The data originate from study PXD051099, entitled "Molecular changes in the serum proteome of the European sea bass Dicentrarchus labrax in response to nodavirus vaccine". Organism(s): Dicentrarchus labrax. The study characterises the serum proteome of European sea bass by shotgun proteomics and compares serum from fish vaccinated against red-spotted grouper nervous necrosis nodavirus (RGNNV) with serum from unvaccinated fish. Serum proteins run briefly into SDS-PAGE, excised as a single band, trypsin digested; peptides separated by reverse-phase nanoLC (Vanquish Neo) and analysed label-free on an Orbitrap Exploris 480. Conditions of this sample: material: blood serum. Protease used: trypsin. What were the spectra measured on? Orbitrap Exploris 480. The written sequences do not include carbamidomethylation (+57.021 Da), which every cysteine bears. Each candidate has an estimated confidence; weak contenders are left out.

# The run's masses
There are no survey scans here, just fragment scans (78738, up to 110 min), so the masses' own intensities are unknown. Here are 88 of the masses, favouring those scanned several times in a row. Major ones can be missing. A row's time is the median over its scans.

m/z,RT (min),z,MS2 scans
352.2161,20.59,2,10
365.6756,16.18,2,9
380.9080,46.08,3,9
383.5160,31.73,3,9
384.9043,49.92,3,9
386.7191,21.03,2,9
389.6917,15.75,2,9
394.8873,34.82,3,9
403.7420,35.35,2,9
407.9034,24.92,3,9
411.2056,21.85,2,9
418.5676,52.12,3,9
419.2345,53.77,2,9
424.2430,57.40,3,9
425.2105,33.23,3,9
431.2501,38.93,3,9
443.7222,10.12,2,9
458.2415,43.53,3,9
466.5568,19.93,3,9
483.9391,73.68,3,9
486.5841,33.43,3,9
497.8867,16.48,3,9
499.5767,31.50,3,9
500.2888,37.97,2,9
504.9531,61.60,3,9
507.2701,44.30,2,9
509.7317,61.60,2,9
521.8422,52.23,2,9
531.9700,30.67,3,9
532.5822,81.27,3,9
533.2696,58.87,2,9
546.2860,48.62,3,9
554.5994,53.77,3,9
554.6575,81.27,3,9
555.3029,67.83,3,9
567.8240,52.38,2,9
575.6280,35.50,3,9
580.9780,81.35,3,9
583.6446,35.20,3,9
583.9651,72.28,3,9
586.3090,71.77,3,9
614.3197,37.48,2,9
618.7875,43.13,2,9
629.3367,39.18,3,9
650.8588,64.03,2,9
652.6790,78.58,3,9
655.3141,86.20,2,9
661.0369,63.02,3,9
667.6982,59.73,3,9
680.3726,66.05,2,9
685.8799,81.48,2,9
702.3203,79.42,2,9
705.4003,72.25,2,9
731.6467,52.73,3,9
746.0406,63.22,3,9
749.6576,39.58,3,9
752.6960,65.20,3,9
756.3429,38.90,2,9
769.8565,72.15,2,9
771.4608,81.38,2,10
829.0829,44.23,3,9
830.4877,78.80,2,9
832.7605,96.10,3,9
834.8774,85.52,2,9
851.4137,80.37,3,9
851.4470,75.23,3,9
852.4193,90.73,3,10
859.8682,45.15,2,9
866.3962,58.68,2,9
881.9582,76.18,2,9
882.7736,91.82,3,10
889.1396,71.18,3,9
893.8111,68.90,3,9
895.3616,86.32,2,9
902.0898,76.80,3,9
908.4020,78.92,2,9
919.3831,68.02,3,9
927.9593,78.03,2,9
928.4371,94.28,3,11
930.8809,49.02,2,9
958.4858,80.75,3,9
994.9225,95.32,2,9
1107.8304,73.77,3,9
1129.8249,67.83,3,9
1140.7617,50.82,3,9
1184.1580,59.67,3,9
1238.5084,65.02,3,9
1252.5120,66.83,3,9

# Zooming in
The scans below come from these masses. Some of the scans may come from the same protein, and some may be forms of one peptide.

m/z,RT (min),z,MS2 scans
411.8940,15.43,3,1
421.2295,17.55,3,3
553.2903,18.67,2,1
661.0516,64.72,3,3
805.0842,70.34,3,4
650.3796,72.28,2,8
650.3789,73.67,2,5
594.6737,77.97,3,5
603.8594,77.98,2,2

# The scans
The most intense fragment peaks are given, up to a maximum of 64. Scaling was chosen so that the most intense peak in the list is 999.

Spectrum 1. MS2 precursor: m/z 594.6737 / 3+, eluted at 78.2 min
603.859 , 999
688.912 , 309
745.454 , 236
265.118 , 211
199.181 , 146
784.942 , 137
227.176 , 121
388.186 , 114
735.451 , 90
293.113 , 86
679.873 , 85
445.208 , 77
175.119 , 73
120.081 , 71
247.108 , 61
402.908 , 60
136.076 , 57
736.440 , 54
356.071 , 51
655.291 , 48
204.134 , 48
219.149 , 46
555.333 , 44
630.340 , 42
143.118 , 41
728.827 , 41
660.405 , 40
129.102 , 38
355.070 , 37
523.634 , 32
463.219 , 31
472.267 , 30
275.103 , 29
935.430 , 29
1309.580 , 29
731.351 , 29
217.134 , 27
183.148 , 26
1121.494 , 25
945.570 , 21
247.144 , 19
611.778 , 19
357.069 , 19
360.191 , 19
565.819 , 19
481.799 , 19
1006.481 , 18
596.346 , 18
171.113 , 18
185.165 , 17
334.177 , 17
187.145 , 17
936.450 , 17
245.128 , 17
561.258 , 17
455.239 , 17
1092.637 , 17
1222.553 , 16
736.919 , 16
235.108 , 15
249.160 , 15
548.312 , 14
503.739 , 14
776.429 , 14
Fragment ions: 175.119 [y1 +R], 735.451 [y7], 481.799 [y9++ +AR], 555.333 [y10++ +F], 603.859 [y11++ +P], 660.405 [y12++ +I], 688.912 [y13++ +G], 745.454 [y14++ +L], 293.113 [b2 +EY], 463.219 [b4 +LG], 945.570 [y9-NH3], 1092.637 [y10-NH3], 275.103 [b2-H2O], 388.186 [b3-H2O], 445.208 [b4-H2O], 265.118 [a2], 143.118 [internal LG-CO], 171.113 [internal LG], 217.134 [internal PF-CO], 245.128 [internal PF], 334.177 [internal YLG], 472.267 [internal PFAR], 120.081 [F immonium], 136.076 [Y immonium]
Call: EYLGIPFARPPVGPLR
P(correct): 99%
Also possible: none
Source protein: Carboxylic ester hydrolase (ces3, A0A8C4HKP1)
Looks chimeric with: LLVFSTDAGFHFAGDGK (3+, m/z 594.63): 204.134 [y2], 227.176 [b2], 731.351 [y7], 1006.481 [y10], 1222.553 [y12], 1309.580 [y13]

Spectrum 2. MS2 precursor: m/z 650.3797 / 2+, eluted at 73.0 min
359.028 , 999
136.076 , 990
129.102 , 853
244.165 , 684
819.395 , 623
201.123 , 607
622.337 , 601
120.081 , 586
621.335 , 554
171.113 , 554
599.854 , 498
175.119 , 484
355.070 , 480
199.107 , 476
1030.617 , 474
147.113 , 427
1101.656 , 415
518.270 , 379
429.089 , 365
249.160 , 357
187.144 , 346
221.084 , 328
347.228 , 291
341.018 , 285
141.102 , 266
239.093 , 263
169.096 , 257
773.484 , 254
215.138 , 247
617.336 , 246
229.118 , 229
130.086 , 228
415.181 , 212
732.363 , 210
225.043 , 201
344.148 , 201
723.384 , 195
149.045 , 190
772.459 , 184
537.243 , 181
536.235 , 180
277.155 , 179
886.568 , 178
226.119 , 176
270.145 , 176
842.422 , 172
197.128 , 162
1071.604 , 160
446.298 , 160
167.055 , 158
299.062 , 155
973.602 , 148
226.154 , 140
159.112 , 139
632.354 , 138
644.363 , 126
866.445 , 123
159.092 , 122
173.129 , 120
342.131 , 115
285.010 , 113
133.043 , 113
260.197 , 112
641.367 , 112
Fragment ions: 147.113 [y1 +K], 260.197 [y2 +L], 347.228 [y3 +S], 446.298 [y4 +V], 773.484 [y7 +DLV], 886.568 [y8 +I], 973.602 [y9 +S], 1030.617 [y10 +G], 1101.656 [y11 +A], 599.854 [y12++ +P], 199.107 [b2 +TP], 270.145 [b3 +A], 129.102 [y1-H2O], 130.086 [y1-NH3], 171.113 [a2], 641.367 [parent-H2O++], 226.119 [internal PAG]
Call: TPAGSIDLVVSLK
P(correct): 99%
Also possible: none
Source protein: Carboxylic ester hydrolase (ces3, A0A8C4HKP1)

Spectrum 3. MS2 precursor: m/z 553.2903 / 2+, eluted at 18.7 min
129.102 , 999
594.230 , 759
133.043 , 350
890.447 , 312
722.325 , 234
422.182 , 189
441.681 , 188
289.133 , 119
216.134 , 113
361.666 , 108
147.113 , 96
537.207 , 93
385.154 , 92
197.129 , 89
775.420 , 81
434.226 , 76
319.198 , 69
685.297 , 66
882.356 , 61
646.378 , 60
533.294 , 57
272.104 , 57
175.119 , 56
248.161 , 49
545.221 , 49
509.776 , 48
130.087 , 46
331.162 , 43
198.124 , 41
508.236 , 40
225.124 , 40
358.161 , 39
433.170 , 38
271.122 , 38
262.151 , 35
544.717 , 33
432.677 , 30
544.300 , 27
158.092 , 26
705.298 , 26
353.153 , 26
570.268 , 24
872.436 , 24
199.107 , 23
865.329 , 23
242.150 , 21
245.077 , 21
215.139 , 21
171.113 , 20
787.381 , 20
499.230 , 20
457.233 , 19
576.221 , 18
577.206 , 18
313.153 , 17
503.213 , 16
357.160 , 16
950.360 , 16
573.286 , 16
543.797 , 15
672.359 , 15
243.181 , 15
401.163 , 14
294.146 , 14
Fragment ions: 147.113 [y1 +K], 248.161 [y2 +T], 319.198 [y3 +A], 434.226 [y4 +D], 533.294 [y5 +V], 646.378 [y6 +L], 775.420 [y7 +E], 890.447 [y8 +D], 509.776 [y9++ +K], 216.134 [b2 +SK], 331.162 [b3 +D], 573.286 [b5 +EL], 672.359 [b6 +V], 787.381 [b7 +D], 129.102 [y1-H2O], 130.087 [y1-NH3], 872.436 [y8-H2O], 198.124 [b2-H2O], 199.107 [b2-NH3], 313.153 [b3-H2O], 358.161 [internal DEL], 457.233 [internal DELV]
Call: SKDELVDATK
P(correct): 99%
Also possible: none
Source protein: Carboxylic ester hydrolase (ces3, A0A8C4HKP1)

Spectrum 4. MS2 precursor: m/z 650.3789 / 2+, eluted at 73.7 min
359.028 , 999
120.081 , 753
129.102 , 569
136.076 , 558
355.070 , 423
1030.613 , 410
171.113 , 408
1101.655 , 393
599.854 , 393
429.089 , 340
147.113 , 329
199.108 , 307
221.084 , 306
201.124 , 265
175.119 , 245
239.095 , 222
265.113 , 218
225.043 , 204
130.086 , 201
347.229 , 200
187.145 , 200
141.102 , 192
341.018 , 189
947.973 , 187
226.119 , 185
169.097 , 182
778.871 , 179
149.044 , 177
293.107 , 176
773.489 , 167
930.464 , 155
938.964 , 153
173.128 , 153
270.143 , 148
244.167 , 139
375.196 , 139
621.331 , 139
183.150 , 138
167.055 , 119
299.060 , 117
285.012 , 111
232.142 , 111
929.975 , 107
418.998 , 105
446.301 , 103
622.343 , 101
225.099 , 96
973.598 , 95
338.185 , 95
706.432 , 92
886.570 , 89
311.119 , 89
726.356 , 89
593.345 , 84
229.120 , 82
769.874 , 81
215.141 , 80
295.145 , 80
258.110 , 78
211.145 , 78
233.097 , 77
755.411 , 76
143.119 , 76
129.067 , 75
The same precursor as scan 2. Shared peaks include scan 2's y3, y4, y7, y8, y9, y10, y11 and y12++.
Fragment ions: 147.113 [y1 +K], 347.229 [y3 +SL], 446.301 [y4 +V], 773.489 [y7 +DLV], 886.570 [y8 +I], 973.598 [y9 +S], 1030.613 [y10 +G], 1101.655 [y11 +A], 599.854 [y12++ +P], 199.108 [b2 +TP], 270.143 [b3 +A], 129.102 [y1-H2O], 130.086 [y1-NH3], 171.113 [a2], 226.119 [internal PAG]
Call: TPAGSIDLVVSLK
P(correct): 99%
Also possible: none
Source protein: Carboxylic ester hydrolase (ces3, A0A8C4HKP1)

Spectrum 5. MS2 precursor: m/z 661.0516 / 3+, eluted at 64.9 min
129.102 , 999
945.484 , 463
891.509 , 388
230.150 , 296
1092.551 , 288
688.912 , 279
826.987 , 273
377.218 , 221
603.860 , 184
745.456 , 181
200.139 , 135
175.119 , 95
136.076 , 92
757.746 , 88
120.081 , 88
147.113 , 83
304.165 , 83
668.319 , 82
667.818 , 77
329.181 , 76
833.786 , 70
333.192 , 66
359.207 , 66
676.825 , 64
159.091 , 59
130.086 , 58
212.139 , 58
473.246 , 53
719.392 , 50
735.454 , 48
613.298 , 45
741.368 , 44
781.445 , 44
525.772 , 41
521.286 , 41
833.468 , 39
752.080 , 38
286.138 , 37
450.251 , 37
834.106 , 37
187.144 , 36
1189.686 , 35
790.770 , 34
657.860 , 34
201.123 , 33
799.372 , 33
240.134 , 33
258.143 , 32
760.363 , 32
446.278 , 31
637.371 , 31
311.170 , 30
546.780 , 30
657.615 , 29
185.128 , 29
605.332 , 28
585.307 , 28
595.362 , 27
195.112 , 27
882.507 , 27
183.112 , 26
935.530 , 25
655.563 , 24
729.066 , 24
Compared with scan 1, the neutral mass is about 199.13 Da heavier. Recurring here: that scan's y1, y7, y11++, y13++ and y14++.
Fragment ions: 175.119 [y1 +R], 735.454 [y7], 446.278 [y8++ +R], 603.860 [y11++ +PFA], 688.912 [y13++ +GI], 745.456 [y14++ +L], 826.987 [y15++ +Y], 891.509 [y16++ +E], 637.371 [y17+++ +K], 200.139 [b2 +AK], 329.181 [b3 +E], 605.332 [b5 +YL], 1189.686 [y11-NH3], 882.507 [y16-H2O++], 183.112 [b2-NH3], 311.170 [b3-H2O], 120.081 [F immonium], 136.076 [Y immonium]
Call: AKEYLGIPFARPPVGPLR
P(correct): 90%
Also possible: none
Source protein: Carboxylic ester hydrolase (ces3, A0A8C4HKP1)
Looks chimeric with: TKFPESWLWK (2+, m/z 661.35): 147.113 [y1], 230.150 [b2], 333.192 [y2], 377.218 [b3], 719.392 [y5], 945.484 [y7], 1092.551 [y8]

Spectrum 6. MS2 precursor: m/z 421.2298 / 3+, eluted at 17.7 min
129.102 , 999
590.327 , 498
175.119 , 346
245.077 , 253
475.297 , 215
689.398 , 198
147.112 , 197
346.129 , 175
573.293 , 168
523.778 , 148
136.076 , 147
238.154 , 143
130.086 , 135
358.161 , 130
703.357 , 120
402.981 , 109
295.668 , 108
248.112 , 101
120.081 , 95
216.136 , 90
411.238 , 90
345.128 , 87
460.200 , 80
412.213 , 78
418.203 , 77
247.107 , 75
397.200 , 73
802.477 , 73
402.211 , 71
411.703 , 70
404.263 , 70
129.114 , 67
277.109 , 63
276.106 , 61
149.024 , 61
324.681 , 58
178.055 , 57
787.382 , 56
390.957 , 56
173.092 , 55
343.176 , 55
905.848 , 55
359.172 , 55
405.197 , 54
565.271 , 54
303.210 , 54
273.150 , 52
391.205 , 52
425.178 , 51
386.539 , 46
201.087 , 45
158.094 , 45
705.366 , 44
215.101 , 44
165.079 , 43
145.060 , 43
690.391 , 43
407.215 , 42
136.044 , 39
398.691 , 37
Against scan 3, this peptide measures about 156.10 Da heavier. Recurring here: scan 3's b2, b5 and b7. Moved by the same mass: scan 3's y1 to 303.210 (y2 here), y2 to 404.263 (y3 here), y3 to 475.297 (y4 here), y4 to 590.327 (y5 here), y5 to 689.398 (y6 here).
Fragment ions: 175.119 [y1 +R], 303.210 [y2 +K], 404.263 [y3 +T], 475.297 [y4 +A], 238.154 [y4++], 590.327 [y5 +D], 295.668 [y5++], 689.398 [y6 +V], 802.477 [y7 +L], 523.778 [y9++ +DE], 216.136 [b2 +SK], 460.200 [b4 +DE], 573.293 [b5 +L], 787.382 [b7 +VD], 158.094 [y1-NH3], 358.161 [internal DEL], 129.114 [R immonium]
Call: SKDELVDATKR
P(correct): 99%
Also possible: none
Source protein: Carboxylic ester hydrolase (ces3, A0A8C4HKP1)

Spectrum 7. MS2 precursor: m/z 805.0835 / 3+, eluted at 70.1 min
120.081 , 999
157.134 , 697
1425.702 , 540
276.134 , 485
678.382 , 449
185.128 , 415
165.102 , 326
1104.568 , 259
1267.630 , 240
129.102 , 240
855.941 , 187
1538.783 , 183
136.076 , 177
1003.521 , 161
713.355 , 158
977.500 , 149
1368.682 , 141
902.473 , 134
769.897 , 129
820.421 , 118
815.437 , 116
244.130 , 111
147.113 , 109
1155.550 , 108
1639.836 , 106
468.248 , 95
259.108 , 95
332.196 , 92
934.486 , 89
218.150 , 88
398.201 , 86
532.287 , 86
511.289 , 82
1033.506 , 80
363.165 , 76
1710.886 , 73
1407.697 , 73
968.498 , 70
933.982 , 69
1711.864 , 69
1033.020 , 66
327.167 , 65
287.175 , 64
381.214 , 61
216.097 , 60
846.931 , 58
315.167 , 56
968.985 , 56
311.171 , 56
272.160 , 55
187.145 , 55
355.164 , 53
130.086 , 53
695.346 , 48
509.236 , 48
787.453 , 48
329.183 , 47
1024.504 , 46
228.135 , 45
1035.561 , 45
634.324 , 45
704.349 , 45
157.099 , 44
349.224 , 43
Fragment ions: 147.113 [y1 +K], 218.150 [y2 +A], 381.214 [y3 +Y], 468.248 [y4 +S], 678.382 [y6 +PL], 815.437 [y7 +H], 902.473 [y8 +S], 1003.521 [y9 +T], 1104.568 [y10 +T], 1267.630 [y11 +Y], 634.324 [y11++], 1368.682 [y12 +T], 1425.702 [y13 +G], 713.355 [y13++], 1538.783 [y14 +L], 769.897 [y14++], 1639.836 [y15 +T], 820.421 [y15++], 855.941 [y16++ +A], 933.982 [y18++ +GV], 977.500 [y19++ +S], 185.128 [b2 +AI], 332.196 [b3 +F], 129.102 [y1-H2O], 130.086 [y1-NH3], 1407.697 [y13-H2O], 704.349 [y13-H2O++], 846.931 [y16-H2O++], 968.498 [y19-H2O++], 968.985 [y19-NH3++], 1033.020 [y20-NH3++], 157.134 [a2], 157.099 [internal GV], 216.097 [internal QS], 228.135 [internal GVA], 244.130 [internal SGV], 272.160 [internal VAT], 276.134 [internal FQ], 315.167 [internal SGVA], 329.183 [internal GVAT], 363.165 [internal FQS], 120.081 [F immonium], 136.076 [Y immonium], 934.486 [y18++ M+1]
Call: AIFQSGVATLGTYTTSHPLSYAK
P(correct): 99%
Also possible: none
Source protein: Carboxylic ester hydrolase (ces3, A0A8C4HKP1)

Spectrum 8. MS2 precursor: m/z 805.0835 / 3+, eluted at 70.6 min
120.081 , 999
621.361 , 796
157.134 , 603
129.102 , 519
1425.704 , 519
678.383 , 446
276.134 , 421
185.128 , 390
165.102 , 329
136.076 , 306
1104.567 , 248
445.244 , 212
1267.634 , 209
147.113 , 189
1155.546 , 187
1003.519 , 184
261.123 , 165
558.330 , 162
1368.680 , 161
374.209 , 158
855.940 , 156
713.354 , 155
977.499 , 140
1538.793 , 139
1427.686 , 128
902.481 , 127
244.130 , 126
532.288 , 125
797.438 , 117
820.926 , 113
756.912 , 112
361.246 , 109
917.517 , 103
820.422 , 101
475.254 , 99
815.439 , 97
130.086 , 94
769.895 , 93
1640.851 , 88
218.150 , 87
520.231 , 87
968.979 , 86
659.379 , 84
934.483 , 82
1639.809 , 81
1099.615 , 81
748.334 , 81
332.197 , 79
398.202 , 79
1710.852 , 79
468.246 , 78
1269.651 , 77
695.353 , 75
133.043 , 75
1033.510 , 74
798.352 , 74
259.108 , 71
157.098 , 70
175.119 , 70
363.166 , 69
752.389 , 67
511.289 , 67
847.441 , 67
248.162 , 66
Same precursor as scan 7. Recurring here: that scan's y12, y13, y13++, y14, y14++, y15++, y16++ and y19++.
Fragment ions: 147.113 [y1 +K], 218.150 [y2 +A], 468.246 [y4 +SY], 678.383 [y6 +PL], 815.439 [y7 +H], 902.481 [y8 +S], 1003.519 [y9 +T], 1104.567 [y10 +T], 1267.634 [y11 +Y], 1368.680 [y12 +T], 1425.704 [y13 +G], 713.354 [y13++], 1538.793 [y14 +L], 769.895 [y14++], 820.422 [y15++ +T], 855.940 [y16++ +A], 977.499 [y19++ +SGV], 185.128 [b2 +AI], 332.197 [b3 +F], 129.102 [y1-H2O], 130.086 [y1-NH3], 797.438 [y7-H2O], 968.979 [y19-NH3++], 157.134 [a2], 157.098 [internal GV], 244.130 [internal SGV], 276.134 [internal FQ], 363.166 [internal FQS], 120.081 [F immonium], 136.076 [Y immonium], 820.926 [y15++ M+1]
Call: AIFQSGVATLGTYTTSHPLSYAK
P(correct): 99%
Also possible: none
Source protein: Carboxylic ester hydrolase (ces3, A0A8C4HKP1)

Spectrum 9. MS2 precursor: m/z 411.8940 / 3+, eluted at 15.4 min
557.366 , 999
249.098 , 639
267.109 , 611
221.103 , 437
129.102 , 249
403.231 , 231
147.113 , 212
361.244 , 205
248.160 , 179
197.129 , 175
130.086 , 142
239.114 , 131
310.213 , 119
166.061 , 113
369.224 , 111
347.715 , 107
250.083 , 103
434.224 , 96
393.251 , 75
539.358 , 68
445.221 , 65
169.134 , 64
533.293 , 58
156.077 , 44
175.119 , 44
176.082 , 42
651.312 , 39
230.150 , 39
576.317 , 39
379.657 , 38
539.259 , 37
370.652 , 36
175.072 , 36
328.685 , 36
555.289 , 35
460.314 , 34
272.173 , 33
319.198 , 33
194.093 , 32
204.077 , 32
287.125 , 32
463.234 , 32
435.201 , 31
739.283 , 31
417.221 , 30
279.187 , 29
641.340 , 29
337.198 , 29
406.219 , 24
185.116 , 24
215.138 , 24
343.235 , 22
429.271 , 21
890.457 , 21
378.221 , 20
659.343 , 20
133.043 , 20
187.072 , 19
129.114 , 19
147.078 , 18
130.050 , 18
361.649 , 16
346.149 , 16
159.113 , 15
Against scan 3, the neutral mass is about 128.09 Da heavier. Recurring here: scan 3's y1, y2, y3, y4 and y5.
Fragment ions: 147.113 [y1 +K], 248.160 [y2 +T], 319.198 [y3 +A], 434.224 [y4 +D], 533.293 [y5 +V], 129.102 [y1-H2O], 130.086 [y1-NH3], 230.150 [y2-H2O], 406.219 [parent-NH3+++]
Call: KSKDELVDATK
P(correct): 90%
Also possible: none
Source protein: Carboxylic ester hydrolase (ces3, A0A8C4HKP1)
Looks chimeric with: RYDSCGEPPR (3+, m/z 412.85): 175.119 [y1], 272.173 [y2], 369.224 [y3], 435.201 [b3], 555.289 [y5], 739.283 [b6]

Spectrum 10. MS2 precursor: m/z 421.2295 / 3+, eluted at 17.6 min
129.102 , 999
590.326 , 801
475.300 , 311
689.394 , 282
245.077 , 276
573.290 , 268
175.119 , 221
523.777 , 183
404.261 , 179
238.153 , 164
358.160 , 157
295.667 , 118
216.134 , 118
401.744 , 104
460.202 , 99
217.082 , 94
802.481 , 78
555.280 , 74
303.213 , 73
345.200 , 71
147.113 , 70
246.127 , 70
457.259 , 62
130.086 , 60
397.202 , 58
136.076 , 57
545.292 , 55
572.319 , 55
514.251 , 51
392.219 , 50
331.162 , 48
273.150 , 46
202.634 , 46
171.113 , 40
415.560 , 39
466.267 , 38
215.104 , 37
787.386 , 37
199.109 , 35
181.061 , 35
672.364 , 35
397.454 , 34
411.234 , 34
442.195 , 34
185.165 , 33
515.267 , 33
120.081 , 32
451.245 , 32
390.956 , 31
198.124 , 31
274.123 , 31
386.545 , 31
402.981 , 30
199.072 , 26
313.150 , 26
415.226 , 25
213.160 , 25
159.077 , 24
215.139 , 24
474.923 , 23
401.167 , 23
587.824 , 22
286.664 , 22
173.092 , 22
Same precursor as scan 6 and at about the same time. Recurring here: scan 6's y3, y4, y4++, y5, y5++, y6, y7 and y9++.
Fragment ions: 175.119 [y1 +R], 303.213 [y2 +K], 404.261 [y3 +T], 202.634 [y3++], 475.300 [y4 +A], 238.153 [y4++], 590.326 [y5 +D], 295.667 [y5++], 689.394 [y6 +V], 345.200 [y6++], 802.481 [y7 +L], 401.744 [y7++], 466.267 [y8++ +E], 523.777 [y9++ +D], 587.824 [y10++ +K], 392.219 [y10+++], 216.134 [b2 +SK], 331.162 [b3 +D], 460.202 [b4 +E], 573.290 [b5 +L], 672.364 [b6 +V], 787.386 [b7 +D], 572.319 [y5-H2O], 286.664 [y5-H2O++], 457.259 [y8-H2O++], 515.267 [y9-NH3++], 198.124 [b2-H2O], 199.109 [b2-NH3], 313.150 [b3-H2O], 442.195 [b4-H2O], 555.280 [b5-H2O], 545.292 [a5], 415.226 [parent-H2O+++], 415.560 [parent-NH3+++], 173.092 [internal AT], 185.165 [internal LV-CO], 213.160 [internal LV], 215.104 [internal VD], 217.082 [internal DE-CO], 245.077 [internal DE], 358.160 [internal DEL]
Call: SKDELVDATKR
P(correct): 99%
Also possible: none
Source protein: Carboxylic ester hydrolase (ces3, A0A8C4HKP1)

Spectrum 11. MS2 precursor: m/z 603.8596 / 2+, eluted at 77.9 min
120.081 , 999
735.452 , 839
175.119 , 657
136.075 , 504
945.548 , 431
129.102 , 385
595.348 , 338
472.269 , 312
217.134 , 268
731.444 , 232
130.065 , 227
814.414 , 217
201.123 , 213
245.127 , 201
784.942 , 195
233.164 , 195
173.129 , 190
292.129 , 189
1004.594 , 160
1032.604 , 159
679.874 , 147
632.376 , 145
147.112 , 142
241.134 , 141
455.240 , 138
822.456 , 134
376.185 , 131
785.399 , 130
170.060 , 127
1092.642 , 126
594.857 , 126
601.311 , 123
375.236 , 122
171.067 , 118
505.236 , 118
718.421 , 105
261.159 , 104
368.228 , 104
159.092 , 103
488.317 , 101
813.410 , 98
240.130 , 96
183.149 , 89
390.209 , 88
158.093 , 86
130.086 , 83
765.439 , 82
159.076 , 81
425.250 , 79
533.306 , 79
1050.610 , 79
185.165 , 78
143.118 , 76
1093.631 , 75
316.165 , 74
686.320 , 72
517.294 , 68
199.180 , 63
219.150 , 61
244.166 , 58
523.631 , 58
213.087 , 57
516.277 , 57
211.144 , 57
Fragment ions: 175.119 [y1 +R], 735.452 [y7], 368.228 [y7++], 245.127 [b2 +PF], 316.165 [b3 +A], 472.269 [b4 +R], 765.439 [b7 +PPV], 822.456 [b8 +G], 1032.604 [b10 +PL], 158.093 [y1-NH3], 425.250 [y4-NH3], 718.421 [y7-NH3], 945.548 [y9-NH3], 1092.642 [y10-NH3], 455.240 [b4-NH3], 217.134 [a2], 594.857 [parent-H2O++], 595.348 [parent-NH3++], 183.149 [internal PL-CO], 211.144 [internal PL], 120.081 [F immonium]
Call: PFARPPVGPLR
P(correct): 99%
Also possible: none
Source protein: Carboxylic ester hydrolase (ces3, A0A8C4HKP1)

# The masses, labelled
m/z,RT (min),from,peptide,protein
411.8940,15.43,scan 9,KSKDELVDATK,ces3
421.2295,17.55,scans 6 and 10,SKDELVDATKR,ces3
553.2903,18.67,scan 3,SKDELVDATK,ces3
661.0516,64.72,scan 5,AKEYLGIPFARPPVGPLR,ces3
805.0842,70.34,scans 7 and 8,AIFQSGVATLGTYTTSHPLSYAK,ces3
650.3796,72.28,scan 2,TPAGSIDLVVSLK,ces3
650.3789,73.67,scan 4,TPAGSIDLVVSLK,ces3
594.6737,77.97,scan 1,EYLGIPFARPPVGPLR,ces3
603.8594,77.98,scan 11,PFARPPVGPLR,ces3

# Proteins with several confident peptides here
- Scans 1, 2, 3, 4, 5, 6, 7, 8, 9, 10 and 11: 8 peptides of Carboxylic ester hydrolase (ces3, A0A8C4HKP1). These scans cover residues 21-33, 51-68, 245-267 and 290-301 of its 558 residues.